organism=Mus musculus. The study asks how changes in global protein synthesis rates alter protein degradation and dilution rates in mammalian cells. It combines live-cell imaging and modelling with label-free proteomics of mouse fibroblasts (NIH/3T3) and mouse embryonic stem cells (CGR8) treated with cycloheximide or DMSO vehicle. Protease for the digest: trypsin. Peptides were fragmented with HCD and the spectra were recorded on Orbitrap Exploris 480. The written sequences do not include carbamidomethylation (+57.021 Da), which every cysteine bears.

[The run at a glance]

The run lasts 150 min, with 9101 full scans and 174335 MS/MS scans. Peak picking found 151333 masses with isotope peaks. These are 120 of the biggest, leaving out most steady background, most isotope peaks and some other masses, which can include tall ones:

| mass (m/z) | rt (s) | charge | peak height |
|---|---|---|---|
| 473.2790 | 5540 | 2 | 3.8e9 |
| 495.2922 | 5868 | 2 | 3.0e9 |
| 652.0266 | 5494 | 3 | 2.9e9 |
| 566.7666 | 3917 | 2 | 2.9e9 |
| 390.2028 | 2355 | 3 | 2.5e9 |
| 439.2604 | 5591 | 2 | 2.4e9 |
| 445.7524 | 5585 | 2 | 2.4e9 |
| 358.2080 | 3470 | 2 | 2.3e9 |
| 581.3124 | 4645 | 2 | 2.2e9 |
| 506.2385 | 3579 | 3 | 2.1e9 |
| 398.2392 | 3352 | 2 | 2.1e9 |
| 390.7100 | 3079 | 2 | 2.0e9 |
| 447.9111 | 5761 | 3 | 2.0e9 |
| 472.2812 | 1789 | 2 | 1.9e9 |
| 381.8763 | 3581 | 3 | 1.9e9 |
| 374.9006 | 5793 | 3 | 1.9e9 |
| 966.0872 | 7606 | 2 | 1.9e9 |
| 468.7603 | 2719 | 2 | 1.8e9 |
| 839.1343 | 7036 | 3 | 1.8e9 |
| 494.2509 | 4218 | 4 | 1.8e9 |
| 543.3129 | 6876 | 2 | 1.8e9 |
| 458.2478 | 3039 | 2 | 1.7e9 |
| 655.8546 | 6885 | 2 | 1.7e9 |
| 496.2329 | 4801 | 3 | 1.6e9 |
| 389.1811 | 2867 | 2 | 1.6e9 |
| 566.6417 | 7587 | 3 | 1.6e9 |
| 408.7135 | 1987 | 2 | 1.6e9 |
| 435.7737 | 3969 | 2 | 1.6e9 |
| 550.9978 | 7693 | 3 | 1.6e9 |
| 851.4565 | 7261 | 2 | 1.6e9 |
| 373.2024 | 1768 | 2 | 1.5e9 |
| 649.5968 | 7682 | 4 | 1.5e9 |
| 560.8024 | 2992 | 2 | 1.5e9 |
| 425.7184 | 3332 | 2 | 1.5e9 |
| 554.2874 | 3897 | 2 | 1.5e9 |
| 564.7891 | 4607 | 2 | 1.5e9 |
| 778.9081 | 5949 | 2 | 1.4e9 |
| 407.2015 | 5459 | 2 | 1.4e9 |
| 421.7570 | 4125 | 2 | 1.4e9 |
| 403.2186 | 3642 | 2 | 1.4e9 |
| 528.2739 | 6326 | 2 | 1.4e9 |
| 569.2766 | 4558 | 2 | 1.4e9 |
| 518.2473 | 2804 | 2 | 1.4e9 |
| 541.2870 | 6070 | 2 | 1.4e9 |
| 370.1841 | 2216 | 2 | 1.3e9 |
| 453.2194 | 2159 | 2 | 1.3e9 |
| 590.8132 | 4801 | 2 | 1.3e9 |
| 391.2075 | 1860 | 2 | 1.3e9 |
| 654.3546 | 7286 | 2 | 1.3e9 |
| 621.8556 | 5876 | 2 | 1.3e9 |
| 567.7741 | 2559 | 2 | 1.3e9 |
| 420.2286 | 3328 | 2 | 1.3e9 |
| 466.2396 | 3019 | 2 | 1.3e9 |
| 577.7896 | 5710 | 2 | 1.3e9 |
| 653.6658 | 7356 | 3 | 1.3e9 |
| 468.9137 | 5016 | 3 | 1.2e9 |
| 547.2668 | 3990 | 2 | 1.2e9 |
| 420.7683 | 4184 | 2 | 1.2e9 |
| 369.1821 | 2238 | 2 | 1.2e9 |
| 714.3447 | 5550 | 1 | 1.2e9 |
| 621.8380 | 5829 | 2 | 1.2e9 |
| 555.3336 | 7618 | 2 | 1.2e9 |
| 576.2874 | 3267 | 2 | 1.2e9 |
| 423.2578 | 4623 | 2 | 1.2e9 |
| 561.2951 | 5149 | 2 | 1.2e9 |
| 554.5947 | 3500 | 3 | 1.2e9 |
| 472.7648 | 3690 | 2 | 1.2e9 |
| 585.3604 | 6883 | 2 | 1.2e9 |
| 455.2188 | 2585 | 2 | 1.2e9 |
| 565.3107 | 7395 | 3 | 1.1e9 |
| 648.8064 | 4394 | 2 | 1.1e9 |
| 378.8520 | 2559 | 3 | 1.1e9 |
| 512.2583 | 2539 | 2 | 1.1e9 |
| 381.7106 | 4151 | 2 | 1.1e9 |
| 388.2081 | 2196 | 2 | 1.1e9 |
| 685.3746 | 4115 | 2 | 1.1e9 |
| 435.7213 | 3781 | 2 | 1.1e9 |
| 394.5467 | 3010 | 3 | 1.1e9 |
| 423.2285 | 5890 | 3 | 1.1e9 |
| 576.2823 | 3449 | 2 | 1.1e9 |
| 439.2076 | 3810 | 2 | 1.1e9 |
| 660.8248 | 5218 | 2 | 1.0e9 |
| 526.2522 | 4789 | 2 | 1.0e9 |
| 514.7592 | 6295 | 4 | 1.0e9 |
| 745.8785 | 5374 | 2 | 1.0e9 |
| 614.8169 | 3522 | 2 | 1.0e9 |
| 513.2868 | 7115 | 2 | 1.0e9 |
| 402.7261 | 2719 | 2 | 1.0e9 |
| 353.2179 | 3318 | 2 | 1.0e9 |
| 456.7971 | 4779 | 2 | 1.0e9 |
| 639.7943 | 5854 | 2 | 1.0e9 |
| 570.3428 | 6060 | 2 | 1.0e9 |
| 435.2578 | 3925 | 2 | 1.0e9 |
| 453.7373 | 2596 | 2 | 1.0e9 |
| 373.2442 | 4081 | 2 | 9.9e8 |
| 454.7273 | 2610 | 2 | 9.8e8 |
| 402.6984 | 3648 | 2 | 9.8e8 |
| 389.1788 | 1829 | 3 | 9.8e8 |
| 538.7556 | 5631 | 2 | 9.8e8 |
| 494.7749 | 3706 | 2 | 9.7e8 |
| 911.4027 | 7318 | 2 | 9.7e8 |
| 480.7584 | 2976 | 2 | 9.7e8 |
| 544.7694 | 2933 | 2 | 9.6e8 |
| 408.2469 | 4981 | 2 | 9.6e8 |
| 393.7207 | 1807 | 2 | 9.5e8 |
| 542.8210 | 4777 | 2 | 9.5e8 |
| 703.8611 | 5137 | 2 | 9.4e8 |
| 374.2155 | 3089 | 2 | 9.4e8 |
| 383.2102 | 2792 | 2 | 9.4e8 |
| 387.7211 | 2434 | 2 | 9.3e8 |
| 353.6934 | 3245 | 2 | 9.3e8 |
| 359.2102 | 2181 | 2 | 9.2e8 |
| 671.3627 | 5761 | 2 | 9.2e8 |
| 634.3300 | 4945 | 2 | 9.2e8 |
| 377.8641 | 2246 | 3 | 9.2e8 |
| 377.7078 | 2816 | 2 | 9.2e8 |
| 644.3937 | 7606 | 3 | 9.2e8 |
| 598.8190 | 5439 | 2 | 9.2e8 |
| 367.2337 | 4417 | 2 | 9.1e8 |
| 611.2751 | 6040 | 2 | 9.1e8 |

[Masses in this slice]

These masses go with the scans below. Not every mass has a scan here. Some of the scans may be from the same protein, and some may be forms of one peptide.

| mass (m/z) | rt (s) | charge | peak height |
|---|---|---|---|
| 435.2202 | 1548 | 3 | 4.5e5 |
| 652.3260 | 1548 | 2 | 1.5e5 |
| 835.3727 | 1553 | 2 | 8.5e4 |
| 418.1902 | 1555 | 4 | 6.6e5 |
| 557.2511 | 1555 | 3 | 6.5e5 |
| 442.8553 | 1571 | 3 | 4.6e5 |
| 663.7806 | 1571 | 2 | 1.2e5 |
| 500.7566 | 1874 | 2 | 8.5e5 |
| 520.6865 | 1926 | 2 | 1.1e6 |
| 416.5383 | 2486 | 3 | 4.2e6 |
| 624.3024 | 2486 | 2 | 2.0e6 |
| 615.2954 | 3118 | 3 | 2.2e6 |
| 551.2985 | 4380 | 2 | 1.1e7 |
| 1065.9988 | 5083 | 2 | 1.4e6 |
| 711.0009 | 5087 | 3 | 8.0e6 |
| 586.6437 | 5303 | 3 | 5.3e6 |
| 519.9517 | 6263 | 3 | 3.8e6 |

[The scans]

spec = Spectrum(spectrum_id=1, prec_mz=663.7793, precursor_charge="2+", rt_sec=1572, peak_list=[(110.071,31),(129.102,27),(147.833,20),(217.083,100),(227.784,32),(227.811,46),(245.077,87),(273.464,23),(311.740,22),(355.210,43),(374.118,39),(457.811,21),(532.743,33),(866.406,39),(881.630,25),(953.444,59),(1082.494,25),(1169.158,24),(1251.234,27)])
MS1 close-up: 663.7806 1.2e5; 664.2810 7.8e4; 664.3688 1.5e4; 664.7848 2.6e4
Likeliest peptide: DEESSDATHHAK (90%)
Ions assigned:
mz,ion
110.071,immonium H
129.102,y1-H2O
217.083,a2
245.077,b2
355.210,y3
374.118,b3
532.743,y10-H2O 2+
866.406,y8
953.444,y9
1082.494,y10

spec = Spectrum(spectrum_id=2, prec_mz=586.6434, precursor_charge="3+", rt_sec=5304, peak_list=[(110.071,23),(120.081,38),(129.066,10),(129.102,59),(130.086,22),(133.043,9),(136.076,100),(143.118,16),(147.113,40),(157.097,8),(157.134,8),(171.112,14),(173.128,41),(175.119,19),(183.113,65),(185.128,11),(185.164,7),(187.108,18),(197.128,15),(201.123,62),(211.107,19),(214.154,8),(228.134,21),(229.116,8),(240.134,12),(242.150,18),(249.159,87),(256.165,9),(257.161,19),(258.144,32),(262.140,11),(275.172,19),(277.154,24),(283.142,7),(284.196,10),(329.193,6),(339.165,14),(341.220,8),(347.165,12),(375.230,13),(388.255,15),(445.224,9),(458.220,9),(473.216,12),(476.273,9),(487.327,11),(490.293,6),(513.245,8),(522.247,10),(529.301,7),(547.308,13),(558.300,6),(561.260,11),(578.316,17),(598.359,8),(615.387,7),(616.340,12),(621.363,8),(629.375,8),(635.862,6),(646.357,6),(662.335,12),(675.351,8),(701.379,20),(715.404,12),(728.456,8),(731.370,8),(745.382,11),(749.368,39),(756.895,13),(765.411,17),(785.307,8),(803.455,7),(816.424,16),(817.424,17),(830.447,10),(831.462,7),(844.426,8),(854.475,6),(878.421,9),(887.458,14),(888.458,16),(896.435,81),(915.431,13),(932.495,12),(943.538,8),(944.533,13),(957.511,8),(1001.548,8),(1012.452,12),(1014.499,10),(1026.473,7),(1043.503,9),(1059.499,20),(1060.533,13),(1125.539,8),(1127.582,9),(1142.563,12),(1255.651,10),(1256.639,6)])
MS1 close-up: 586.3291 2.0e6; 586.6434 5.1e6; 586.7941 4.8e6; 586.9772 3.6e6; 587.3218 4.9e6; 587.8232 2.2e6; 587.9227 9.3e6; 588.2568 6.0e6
Likeliest peptide: EVQCLRDELQVIQK (99%)
Ions assigned:
mz,ion
129.102,y1-H2O
130.086,y1-NH3
133.043,immonium C(cam)
147.113,y1
201.123,a2
211.107,b2-H2O
229.116,b2
257.161,y2-H2O
258.144,y2-NH3
275.172,y2
339.165,b3-H2O
341.220,LQV internal
388.255,y3
487.327,y4
598.359,y5-NH3
615.387,y5
621.363,y10 2+
701.379,y11 2+
728.456,y6
756.895,y12-NH3 2+
765.411,y12 2+
1012.452,b8-H2O
1125.539,b9-H2O
Probable co-eluting peptide: LYFSDATLDK, charge 2, m/z 586.79; its peaks: y2 262.140, b2 277.154, y4 476.273, y5 547.308, y6 662.335, y7 749.368, y8 896.435, b9 1026.473, y9 1059.499

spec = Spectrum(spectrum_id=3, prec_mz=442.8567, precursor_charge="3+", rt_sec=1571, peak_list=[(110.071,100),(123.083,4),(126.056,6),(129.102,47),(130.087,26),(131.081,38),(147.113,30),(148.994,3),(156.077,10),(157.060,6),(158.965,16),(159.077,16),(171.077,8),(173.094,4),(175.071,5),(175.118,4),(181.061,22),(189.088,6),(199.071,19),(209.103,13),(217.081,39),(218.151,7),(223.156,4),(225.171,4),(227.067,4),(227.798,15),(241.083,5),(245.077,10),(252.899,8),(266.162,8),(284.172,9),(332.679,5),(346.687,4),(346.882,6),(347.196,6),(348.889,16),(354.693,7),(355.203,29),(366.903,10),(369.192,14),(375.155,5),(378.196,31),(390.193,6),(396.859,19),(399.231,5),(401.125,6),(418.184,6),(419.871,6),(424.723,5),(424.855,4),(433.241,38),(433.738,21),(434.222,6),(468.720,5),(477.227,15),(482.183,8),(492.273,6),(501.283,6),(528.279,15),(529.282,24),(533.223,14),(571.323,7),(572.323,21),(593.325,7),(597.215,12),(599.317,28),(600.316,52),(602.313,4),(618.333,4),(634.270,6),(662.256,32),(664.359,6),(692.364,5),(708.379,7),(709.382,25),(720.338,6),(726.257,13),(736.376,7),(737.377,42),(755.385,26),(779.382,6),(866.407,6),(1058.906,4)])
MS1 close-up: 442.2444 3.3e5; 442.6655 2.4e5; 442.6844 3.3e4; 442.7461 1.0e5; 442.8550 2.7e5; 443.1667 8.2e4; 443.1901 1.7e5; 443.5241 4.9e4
The same neutral mass as scan 1, in a different charge state and at about the same time. Recurring here: that scan's b2, y3 and y8.
Likeliest peptide: DEESSDATHHAK (99%)
Ions assigned:
mz,ion
110.071,immonium H
129.102,y1-H2O
130.087,y1-NH3
147.113,y1
217.081,a2
218.151,y2
227.067,b2-H2O
245.077,b2
332.679,y6 2+
355.203,y3
390.193,y7 2+
468.720,y9-NH3 2+
477.227,y9 2+
492.273,y4
593.325,y5
664.359,y6
779.382,y7
866.407,y8

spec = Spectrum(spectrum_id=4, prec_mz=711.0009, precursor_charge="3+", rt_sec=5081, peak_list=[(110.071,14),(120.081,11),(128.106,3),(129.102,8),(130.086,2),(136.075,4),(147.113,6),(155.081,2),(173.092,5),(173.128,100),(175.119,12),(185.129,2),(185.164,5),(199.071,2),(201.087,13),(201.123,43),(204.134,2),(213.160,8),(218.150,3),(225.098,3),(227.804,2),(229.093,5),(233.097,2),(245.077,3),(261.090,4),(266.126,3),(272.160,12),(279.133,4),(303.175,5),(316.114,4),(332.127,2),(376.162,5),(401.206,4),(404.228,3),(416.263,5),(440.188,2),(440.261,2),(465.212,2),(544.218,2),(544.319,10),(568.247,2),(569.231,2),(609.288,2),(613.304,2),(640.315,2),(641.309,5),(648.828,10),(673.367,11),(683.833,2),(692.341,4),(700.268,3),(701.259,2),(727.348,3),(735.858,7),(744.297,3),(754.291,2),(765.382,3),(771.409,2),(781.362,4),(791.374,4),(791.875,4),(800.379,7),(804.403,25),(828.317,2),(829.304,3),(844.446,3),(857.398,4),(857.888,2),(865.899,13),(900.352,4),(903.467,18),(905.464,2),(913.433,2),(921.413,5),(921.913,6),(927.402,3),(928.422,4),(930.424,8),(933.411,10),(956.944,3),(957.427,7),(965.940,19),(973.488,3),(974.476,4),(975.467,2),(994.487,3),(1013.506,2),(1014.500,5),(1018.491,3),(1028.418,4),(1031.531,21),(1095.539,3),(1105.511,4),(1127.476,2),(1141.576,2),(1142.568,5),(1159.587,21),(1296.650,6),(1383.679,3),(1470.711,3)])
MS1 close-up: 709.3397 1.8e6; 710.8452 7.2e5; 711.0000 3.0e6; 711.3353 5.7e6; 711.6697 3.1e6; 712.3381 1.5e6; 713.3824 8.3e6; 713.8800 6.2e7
Likeliest peptide: SLAEMESSHQQVMEQLQR (99%)
Ions assigned:
mz,ion
110.071,immonium H
173.092,AE-CO internal
173.128,a2
175.119,y1
185.129,LA internal
201.087,AE internal
201.123,b2
225.098,SH internal
233.097,EM-CO internal
261.090,EM internal
266.126,HQ internal
272.160,b3
303.175,y2
332.127,AEM internal
401.206,b4
416.263,y3
440.188,SSHQ internal
544.319,y4
640.315,y10-NH3 2+
648.828,y10 2+
673.367,y5
683.833,y11-NH3 2+
692.341,y11 2+
727.348,y12-NH3 2+
735.858,y12 2+
791.374,y13-H2O 2+
791.875,y13-NH3 2+
800.379,y13 2+
804.403,y6
865.899,y14 2+
903.467,y7
921.413,y15-H2O 2+
921.913,y15-NH3 2+
930.424,y15 2+
956.944,y16-H2O 2+
957.427,y16-NH3 2+
965.940,y16 2+
1014.500,y8-NH3
1031.531,y8
1141.576,y9-H2O
1142.568,y9-NH3
1159.587,y9
1296.650,y10
1383.679,y11
1470.711,y12

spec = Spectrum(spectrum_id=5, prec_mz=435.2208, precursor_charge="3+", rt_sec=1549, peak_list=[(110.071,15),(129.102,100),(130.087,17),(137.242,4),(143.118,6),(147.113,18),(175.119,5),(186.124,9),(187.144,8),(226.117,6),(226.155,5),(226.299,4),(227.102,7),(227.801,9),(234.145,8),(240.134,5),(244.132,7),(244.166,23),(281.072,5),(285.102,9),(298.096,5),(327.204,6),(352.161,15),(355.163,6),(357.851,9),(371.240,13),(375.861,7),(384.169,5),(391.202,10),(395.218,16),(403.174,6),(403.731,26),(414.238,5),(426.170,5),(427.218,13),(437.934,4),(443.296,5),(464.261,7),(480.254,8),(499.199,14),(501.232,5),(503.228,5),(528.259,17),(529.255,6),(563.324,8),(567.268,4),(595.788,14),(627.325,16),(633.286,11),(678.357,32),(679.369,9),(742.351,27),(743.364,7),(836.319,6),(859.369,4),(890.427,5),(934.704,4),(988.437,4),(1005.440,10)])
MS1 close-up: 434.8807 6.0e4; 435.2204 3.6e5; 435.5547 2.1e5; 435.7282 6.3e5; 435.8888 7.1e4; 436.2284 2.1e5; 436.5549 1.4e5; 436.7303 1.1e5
Likeliest peptide: LGKDEKDQNEK (99%)
Ions assigned:
mz,ion
129.102,y1-H2O
130.087,y1-NH3
143.118,a2
147.113,y1
414.238,b4
501.232,y4-NH3
503.228,y8 2+
567.268,y9 2+
595.788,y10 2+
633.286,y5
743.364,y6-H2O
890.427,y7
988.437,y8-NH3
1005.440,y8
Probable co-eluting peptide: KDVHM[+15.9949]PK, charge 2, m/z 435.73; its peaks: b2 244.132, y2 244.166, y3 391.202, b4 480.254, y4 528.259, y5 627.325

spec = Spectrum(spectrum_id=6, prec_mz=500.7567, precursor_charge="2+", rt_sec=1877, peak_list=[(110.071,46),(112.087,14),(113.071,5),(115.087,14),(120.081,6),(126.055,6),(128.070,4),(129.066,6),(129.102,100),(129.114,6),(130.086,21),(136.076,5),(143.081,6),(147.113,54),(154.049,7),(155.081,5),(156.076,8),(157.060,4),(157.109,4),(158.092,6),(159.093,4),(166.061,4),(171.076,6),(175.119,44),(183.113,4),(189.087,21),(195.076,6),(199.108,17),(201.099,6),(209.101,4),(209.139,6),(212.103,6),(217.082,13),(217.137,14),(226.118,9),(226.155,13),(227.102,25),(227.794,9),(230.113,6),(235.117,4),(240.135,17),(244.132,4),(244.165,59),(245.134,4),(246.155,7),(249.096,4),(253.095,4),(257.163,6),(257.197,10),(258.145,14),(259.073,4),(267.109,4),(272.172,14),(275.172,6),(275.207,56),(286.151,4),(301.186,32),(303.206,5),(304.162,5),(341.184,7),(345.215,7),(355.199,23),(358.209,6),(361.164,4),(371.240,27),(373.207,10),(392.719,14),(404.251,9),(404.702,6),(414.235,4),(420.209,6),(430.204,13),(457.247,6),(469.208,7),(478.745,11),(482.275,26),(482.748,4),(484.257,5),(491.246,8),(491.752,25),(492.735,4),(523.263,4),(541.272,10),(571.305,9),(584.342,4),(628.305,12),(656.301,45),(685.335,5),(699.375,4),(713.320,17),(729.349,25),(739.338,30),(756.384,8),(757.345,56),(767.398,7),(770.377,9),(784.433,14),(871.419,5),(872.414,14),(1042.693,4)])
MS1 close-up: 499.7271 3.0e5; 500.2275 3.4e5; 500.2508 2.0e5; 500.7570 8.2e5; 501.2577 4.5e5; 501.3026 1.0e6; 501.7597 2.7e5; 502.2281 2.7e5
Likeliest peptide: SEGRPETPK (99%)
Ions assigned:
mz,ion
112.087,immonium R-NH3
129.102,y1-H2O
129.114,immonium R
130.086,y1-NH3
147.113,y1
189.087,a2
217.082,b2
226.155,y2-H2O
244.165,y2
345.215,y3
355.199,y6-H2O 2+
392.719,y7 2+
430.204,b4
457.247,y8 2+
491.752,precursor-H2O 2+
571.305,y5
628.305,a6
656.301,b6
729.349,a7
739.338,b7-H2O
757.345,b7
767.398,y7-NH3
784.433,y7

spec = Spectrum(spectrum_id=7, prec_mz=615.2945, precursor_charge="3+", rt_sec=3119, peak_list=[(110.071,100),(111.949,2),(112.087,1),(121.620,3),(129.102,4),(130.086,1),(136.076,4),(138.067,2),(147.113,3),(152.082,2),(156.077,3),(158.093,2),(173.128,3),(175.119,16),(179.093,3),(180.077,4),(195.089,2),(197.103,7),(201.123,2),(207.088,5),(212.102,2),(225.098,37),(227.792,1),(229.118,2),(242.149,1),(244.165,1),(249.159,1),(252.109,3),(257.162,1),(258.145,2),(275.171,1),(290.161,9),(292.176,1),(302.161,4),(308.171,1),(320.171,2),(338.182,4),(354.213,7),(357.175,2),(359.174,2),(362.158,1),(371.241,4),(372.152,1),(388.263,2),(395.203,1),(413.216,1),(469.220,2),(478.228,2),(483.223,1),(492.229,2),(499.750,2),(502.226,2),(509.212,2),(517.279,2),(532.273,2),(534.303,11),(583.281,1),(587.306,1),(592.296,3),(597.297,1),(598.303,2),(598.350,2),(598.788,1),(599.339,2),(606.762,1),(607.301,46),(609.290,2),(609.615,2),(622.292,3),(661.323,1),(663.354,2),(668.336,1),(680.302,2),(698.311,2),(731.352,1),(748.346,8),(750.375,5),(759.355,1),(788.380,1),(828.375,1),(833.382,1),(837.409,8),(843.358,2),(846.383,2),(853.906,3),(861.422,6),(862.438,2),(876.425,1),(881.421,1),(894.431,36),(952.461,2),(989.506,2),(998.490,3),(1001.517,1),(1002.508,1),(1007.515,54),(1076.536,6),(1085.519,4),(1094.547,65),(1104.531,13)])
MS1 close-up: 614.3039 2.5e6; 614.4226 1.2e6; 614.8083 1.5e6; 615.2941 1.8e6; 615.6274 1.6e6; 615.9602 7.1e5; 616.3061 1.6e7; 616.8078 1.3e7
Likeliest peptide: HNQELHSHLSEEIDR (99%)
Ions assigned:
mz,ion
110.071,immonium H
112.087,immonium R-NH3
158.093,y1-NH3
175.119,y1
252.109,b2
320.171,LHS-H2O internal
338.182,LHS internal
362.158,b3-H2O
372.152,NQE internal
483.223,b8-H2O 2+
492.229,b8 2+
499.750,y8 2+
509.212,b4
532.273,y4
583.281,b10-H2O 2+
609.290,precursor-H2O 3+
609.615,precursor-NH3 3+
622.292,b5
661.323,y5
668.336,y11 2+
748.346,y6
759.355,b6
788.380,y13-NH3 2+
828.375,b7-H2O
846.383,b7
853.906,y14 2+
861.422,y7
998.490,y8
1085.519,y9

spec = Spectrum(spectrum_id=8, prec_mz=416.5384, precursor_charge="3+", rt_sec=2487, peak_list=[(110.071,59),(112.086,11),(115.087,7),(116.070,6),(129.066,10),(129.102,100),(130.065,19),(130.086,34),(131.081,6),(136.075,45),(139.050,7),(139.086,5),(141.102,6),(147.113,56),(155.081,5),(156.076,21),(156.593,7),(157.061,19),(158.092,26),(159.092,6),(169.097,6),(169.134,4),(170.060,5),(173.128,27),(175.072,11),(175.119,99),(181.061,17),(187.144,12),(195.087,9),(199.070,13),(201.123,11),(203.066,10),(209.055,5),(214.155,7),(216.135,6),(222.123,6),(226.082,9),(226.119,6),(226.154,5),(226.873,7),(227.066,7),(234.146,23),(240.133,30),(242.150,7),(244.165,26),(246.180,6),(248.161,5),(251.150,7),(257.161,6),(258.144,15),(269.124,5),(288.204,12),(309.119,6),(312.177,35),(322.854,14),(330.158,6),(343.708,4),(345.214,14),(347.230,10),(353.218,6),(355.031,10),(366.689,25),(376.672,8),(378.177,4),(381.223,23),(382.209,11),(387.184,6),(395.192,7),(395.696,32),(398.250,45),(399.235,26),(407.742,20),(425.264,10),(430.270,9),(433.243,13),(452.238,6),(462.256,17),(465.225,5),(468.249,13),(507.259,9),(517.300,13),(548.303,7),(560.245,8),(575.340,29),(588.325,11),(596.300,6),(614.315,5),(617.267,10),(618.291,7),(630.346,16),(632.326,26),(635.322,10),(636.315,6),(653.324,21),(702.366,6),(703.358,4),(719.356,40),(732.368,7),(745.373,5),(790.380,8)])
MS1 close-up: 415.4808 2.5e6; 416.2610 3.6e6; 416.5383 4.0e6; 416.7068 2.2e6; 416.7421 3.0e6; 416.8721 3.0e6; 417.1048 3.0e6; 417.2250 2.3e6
Likeliest peptide: ENTLHGYGTQK (99%)
Ions assigned:
mz,ion
110.071,immonium H
129.102,y1-H2O
130.086,y1-NH3
136.075,immonium Y
147.113,y1
226.082,b2-H2O
227.066,b2-NH3
257.161,y2-H2O
258.144,y2-NH3
387.184,y7-NH3 2+
395.696,y7 2+
433.243,y4
452.238,y8 2+
596.300,y5
635.322,y6-H2O
653.324,y6
790.380,y7

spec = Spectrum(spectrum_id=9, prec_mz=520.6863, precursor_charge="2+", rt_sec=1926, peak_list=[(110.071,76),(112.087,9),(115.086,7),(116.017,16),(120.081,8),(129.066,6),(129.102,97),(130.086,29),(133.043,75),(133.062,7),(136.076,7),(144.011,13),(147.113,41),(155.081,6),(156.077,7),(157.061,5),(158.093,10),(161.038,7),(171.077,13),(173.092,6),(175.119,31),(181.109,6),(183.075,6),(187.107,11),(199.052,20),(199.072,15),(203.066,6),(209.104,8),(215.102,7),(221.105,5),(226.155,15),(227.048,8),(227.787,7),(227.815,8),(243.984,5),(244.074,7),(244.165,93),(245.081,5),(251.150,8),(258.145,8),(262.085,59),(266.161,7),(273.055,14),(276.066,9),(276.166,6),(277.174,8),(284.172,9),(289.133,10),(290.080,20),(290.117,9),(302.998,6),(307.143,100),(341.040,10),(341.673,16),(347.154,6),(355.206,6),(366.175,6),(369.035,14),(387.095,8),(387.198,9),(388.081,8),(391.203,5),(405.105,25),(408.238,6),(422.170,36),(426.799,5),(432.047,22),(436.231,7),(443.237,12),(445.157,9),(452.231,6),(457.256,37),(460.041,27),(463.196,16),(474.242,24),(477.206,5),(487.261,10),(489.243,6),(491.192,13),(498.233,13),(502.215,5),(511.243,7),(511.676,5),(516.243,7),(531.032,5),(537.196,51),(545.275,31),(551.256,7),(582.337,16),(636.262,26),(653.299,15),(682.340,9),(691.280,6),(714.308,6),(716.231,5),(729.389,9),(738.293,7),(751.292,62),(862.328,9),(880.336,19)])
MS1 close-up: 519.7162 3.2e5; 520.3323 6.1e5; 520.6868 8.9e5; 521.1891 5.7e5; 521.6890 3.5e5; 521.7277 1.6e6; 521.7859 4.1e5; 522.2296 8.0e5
Likeliest peptide: CEDVDDCK (99%)
Ions assigned:
mz,ion
129.102,y1-H2O
130.086,y1-NH3
133.043,a1
147.113,y1
262.085,a2
289.133,y2-H2O
290.080,b2
290.117,y2-NH3
307.143,y2
387.095,b3-H2O
405.105,b3
422.170,y3
445.157,DVDD internal
511.676,precursor-H2O 2+
537.196,y4
636.262,y5
751.292,y6
862.328,y7-H2O
880.336,y7

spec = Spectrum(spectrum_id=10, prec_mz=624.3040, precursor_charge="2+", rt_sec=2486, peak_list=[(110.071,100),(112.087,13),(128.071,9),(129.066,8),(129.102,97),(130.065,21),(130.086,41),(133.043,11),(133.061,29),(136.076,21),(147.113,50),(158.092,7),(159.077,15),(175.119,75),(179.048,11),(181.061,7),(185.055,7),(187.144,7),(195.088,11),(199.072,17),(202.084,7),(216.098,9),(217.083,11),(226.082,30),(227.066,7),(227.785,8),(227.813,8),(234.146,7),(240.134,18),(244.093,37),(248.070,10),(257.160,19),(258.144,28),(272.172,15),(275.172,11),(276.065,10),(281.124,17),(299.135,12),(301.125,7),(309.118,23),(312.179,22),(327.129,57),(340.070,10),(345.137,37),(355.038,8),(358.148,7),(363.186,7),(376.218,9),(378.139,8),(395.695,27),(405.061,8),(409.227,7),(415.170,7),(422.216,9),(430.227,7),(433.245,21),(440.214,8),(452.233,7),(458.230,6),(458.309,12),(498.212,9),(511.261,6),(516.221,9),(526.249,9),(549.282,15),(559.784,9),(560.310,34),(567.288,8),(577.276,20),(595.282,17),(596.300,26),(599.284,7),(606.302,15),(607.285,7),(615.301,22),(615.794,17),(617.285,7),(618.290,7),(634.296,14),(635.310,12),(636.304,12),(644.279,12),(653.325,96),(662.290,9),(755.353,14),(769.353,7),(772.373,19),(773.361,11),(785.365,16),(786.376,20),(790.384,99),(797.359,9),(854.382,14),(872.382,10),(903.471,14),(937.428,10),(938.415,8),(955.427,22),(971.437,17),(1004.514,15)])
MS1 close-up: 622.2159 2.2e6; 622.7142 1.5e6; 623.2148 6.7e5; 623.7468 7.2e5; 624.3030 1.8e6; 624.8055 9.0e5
The same neutral mass as scan 8, at another charge and at about the same time. The peaks in common include that scan's y1, y4, y5, y6, y7, y7 2+ and y8 2+.
Likeliest peptide: ENTLHGYGTQK (99%)
Ions assigned:
mz,ion
110.071,immonium H
129.102,y1-H2O
130.086,y1-NH3
136.076,immonium Y
147.113,y1
159.077,GT internal
195.088,HG internal
216.098,a2
226.082,b2-H2O
227.066,b2-NH3
244.093,b2
257.160,y2-H2O
258.144,y2-NH3
275.172,y2
327.129,b3-H2O
345.137,b3
358.148,HGY internal
376.218,y3
395.695,y7 2+
415.170,HGYG internal
430.227,a4
433.245,y4
440.214,b4-H2O
452.233,y8 2+
458.230,b4
559.784,y10 2+
567.288,a5
577.276,b5-H2O
595.282,b5
596.300,y5
615.301,precursor-H2O 2+
615.794,precursor-NH3 2+
634.296,b6-H2O
635.310,y6-H2O
636.304,y6-NH3
653.325,y6
772.373,y7-H2O
773.361,y7-NH3
790.384,y7
797.359,b7-H2O
854.382,b8-H2O
872.382,b8
903.471,y8
955.427,b9-H2O
1004.514,y9

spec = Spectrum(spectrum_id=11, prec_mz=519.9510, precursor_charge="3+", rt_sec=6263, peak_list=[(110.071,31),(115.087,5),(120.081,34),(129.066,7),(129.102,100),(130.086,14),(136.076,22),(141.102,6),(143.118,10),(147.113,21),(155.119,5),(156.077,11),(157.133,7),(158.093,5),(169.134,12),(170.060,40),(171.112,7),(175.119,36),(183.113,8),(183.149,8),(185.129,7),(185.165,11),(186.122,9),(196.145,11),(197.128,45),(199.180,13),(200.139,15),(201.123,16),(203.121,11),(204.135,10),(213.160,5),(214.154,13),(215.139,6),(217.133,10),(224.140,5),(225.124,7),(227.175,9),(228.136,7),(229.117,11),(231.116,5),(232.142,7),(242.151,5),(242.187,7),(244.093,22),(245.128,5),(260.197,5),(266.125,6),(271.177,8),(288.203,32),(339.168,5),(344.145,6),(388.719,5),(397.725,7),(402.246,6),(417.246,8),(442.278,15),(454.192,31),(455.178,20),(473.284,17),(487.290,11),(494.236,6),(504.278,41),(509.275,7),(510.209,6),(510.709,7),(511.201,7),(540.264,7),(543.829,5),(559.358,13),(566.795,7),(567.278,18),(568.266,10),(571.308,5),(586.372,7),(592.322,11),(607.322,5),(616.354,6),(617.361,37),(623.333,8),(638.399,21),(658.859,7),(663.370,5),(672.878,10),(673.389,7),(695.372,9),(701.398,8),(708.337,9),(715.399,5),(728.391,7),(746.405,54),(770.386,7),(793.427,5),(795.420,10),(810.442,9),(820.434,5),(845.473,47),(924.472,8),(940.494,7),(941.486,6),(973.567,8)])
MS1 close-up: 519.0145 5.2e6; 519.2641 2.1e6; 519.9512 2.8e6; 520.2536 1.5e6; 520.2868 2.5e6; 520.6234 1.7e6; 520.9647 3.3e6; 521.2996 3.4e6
Likeliest peptide: QLDDLKVELSQ[+0.9840]LR (99%)
Ions assigned:
mz,ion
158.093,y1-NH3
175.119,y1
214.154,a2
224.140,b2-H2O
225.124,b2-NH3
242.151,b2
271.177,y2-NH3
288.203,y2
339.168,b3-H2O
344.145,LDD internal
397.725,b7-H2O 2+
417.246,y3
454.192,b4-H2O
455.178,b4-NH3
487.290,y8 2+
504.278,y4
543.829,y9 2+
567.278,b5-H2O
568.266,b5-NH3
571.308,b10 2+
617.361,y5
658.859,y11 2+
695.372,b6-H2O
715.399,y12 2+
728.391,y6-H2O
746.405,y6
795.420,b7-NH3
845.473,y7
924.472,b8-NH3
941.486,b8
973.567,y8

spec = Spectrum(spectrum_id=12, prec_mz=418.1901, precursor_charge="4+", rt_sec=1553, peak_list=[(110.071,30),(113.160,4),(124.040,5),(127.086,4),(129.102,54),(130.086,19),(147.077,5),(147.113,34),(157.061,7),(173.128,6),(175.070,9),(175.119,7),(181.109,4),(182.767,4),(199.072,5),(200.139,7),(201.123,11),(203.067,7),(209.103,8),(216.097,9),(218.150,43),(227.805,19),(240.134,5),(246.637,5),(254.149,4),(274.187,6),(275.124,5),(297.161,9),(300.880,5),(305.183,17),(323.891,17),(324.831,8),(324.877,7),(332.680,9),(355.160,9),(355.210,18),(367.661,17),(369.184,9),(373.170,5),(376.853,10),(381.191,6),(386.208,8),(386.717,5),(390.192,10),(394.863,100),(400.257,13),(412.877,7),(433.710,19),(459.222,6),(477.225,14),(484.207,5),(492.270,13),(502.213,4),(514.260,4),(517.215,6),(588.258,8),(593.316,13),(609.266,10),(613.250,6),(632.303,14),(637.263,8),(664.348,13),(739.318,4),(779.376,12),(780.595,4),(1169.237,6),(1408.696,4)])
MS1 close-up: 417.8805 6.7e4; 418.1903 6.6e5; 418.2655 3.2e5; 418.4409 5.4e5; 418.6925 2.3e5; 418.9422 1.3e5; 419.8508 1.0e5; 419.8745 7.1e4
Relative to scan 3, this peptide measures about 343.18 Da heavier. The peaks in common include that scan's y3, y4, y5, y6, y6 2+, y7, y7 2+ and y9 2+. Moved by the same mass: that scan's b2 to 588.258 (b5 here).
Likeliest peptide: SQKDEESSDATHHAK (99%)
Ions assigned:
mz,ion
110.071,immonium H
129.102,y1-H2O
130.086,y1-NH3
147.113,y1
199.072,b2-NH3
200.139,y2-H2O
201.123,y2-NH3
216.097,b2
218.150,y2
246.637,y4 2+
297.161,y5 2+
332.680,y6 2+
355.160,KDE-H2O internal
355.210,y3
373.170,KDE internal
381.191,y7-H2O 2+
390.192,y7 2+
433.710,y8 2+
459.222,b4
477.225,y9 2+
492.270,y4
502.213,KDEE internal
588.258,b5
593.316,y5
664.348,y6
779.376,y7

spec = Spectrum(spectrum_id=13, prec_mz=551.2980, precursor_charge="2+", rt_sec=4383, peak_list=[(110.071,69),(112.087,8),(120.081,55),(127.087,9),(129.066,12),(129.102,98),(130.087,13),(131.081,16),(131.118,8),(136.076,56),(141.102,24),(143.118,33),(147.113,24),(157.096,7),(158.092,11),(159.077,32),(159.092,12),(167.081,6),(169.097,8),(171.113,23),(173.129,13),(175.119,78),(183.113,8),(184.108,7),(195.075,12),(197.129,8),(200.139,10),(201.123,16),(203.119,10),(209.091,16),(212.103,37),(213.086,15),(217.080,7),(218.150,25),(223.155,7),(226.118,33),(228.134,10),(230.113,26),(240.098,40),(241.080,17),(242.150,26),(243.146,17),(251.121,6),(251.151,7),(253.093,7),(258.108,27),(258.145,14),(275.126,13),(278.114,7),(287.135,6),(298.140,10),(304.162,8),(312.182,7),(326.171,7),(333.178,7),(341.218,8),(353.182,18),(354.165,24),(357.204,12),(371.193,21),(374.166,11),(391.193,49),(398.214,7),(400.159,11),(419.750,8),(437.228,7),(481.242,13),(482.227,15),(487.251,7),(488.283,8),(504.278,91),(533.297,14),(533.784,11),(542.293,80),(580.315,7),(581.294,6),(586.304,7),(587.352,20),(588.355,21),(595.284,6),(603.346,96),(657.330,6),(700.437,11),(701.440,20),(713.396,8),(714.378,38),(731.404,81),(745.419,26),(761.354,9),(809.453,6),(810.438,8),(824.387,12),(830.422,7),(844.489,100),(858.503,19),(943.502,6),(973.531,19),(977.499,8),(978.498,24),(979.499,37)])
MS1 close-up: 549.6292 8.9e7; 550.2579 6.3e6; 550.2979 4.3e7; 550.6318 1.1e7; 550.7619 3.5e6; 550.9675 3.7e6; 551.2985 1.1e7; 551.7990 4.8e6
Likeliest peptide: QELQVLSER (99%)
Ions assigned:
mz,ion
112.087,immonium R-NH3
158.092,y1-NH3
173.129,LS-CO internal
175.119,y1
183.113,LS-H2O internal
200.139,QV-CO internal
201.123,LS internal
217.080,SE internal
228.134,QV internal
230.113,a2
240.098,b2-H2O
241.080,b2-NH3
242.150,LQ internal
258.108,b2
287.135,y2-NH3
304.162,y2
341.218,LQV internal
353.182,b3-H2O
354.165,b3-NH3
357.204,y6-H2O 2+
371.193,b3
374.166,y3-NH3
391.193,y3
481.242,b4-H2O
482.227,b4-NH3
487.251,y4-NH3
504.278,y4
542.293,precursor-H2O 2+
580.315,b5-H2O
581.294,b5-NH3
603.346,y5
713.396,y6-H2O
714.378,y6-NH3
731.404,y6
844.489,y7
973.531,y8

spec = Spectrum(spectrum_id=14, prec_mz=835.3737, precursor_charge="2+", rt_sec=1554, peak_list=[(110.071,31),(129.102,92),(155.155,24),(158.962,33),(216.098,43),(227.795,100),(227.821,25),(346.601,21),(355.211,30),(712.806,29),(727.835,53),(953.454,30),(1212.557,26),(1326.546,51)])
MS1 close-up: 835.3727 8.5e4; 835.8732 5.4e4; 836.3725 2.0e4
Likeliest peptide: SQKDEESSDATHHAK (90%)
Ions assigned:
mz,ion
110.071,immonium H
129.102,y1-H2O
216.098,b2
355.211,y3
727.835,y13 2+
953.454,y9
1326.546,y12

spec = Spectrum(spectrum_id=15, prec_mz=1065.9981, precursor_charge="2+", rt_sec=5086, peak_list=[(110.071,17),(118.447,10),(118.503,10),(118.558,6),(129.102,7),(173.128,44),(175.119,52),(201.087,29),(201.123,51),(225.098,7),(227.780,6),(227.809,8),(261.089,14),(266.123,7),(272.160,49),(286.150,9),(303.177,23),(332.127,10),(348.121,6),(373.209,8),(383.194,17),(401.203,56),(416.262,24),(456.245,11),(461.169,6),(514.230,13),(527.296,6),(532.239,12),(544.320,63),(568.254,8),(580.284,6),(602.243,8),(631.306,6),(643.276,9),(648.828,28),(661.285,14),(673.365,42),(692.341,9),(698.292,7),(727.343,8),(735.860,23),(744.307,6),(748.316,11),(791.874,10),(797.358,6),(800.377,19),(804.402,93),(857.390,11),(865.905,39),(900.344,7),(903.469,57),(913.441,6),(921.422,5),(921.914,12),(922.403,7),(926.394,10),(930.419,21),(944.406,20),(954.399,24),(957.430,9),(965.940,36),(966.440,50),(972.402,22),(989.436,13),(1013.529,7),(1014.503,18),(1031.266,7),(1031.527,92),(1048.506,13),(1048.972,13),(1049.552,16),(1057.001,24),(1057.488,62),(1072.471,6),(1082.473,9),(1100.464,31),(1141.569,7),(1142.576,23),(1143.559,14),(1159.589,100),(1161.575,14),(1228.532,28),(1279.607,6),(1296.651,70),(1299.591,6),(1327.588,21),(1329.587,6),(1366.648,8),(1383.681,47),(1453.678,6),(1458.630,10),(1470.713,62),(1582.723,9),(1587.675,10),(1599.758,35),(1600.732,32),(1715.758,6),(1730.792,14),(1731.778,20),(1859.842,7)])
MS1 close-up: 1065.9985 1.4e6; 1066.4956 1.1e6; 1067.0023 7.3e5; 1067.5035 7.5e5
The same neutral mass as scan 4, at another charge and at about the same time. Shared peaks include that scan's y11, y11 2+, y12, y12 2+, y13 2+, y14 2+, y15 2+ and y16 2+.
Likeliest peptide: SLAEMESSHQQVMEQLQR (99%)
Ions assigned:
mz,ion
110.071,immonium H
173.128,a2
175.119,y1
201.087,AE internal
201.123,b2
225.098,SH internal
261.089,EM internal
266.123,HQ internal
272.160,b3
286.150,y2-NH3
303.177,y2
332.127,AEM internal
348.121,MES internal
373.209,a4
383.194,b4-H2O
401.203,b4
416.262,y3
461.169,AEME internal
514.230,b5-H2O
527.296,y4-NH3
532.239,b5
544.320,y4
643.276,b6-H2O
648.828,y10 2+
661.285,b6
673.365,y5
692.341,y11 2+
727.343,y12-NH3 2+
735.860,y12 2+
748.316,b7
791.874,y13-NH3 2+
800.377,y13 2+
804.402,y6
857.390,y14-NH3 2+
865.905,y14 2+
903.469,y7
921.422,y15-H2O 2+
921.914,y15-NH3 2+
930.419,y15 2+
944.406,a9
954.399,b9-H2O
957.430,y16-NH3 2+
965.940,y16 2+
966.440,y16 2+ isotope
972.402,b9
1013.529,y8-H2O
1014.503,y8-NH3
1031.527,y8
1057.001,precursor-H2O 2+
1057.488,precursor-NH3 2+
1072.471,a10
1100.464,b10
1141.569,y9-H2O
1159.589,y9
1228.532,b11
1279.607,y10-NH3
1296.651,y10
1299.591,a12
1327.588,b12
1366.648,y11-NH3
1383.681,y11
1453.678,y12-NH3
1458.630,b13
1470.713,y12
1582.723,y13-NH3
1587.675,b14
1599.758,y13
1730.792,y14
1859.842,y15

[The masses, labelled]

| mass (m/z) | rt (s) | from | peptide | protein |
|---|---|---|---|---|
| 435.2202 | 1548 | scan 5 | LGKDEKDQNEK | Nipbl |
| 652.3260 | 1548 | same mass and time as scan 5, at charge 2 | LGKDEKDQNEK | Nipbl |
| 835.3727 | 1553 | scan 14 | SQKDEESSDATHHAK | Nipbl |
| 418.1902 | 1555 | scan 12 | SQKDEESSDATHHAK | Nipbl |
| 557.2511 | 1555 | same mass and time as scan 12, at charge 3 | SQKDEESSDATHHAK | Nipbl |
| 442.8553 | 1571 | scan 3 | DEESSDATHHAK | Nipbl |
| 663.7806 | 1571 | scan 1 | DEESSDATHHAK | Nipbl |
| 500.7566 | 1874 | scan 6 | SEGRPETPK | Nipbl |
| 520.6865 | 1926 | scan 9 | CEDVDDCK | Thbd |
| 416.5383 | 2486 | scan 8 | ENTLHGYGTQK | Triobp |
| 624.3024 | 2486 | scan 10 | ENTLHGYGTQK | Triobp |
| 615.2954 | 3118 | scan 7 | HNQELHSHLSEEIDR | Triobp |
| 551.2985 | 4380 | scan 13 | QELQVLSER | Triobp |
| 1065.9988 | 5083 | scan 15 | SLAEMESSHQQVMEQLQR | Triobp |
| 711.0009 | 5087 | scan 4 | SLAEMESSHQQVMEQLQR | Triobp |
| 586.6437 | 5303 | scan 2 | EVQCLRDELQVIQK | Triobp |
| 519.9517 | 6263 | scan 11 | QLDDLKVELSQ[+0.9840]LR | Rpl35 |

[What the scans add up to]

- Scans 1, 3, 5, 6, 12 and 14: 4 peptides of Nipped-B-like protein (Nipbl, Q6KCD5). These scans cover residues 331-341, 718-726 and 1688-1702 of its 2798 residues.
- Scans 2, 4, 7, 8, 10, 13 and 15: 5 peptides of TRIO and F-actin-binding protein (Triobp, Q99KW3). These scans cover residues 1552-1562, 1764-1781, 1850-1858, 1893-1907 and 1949-1962 of its 2014 residues.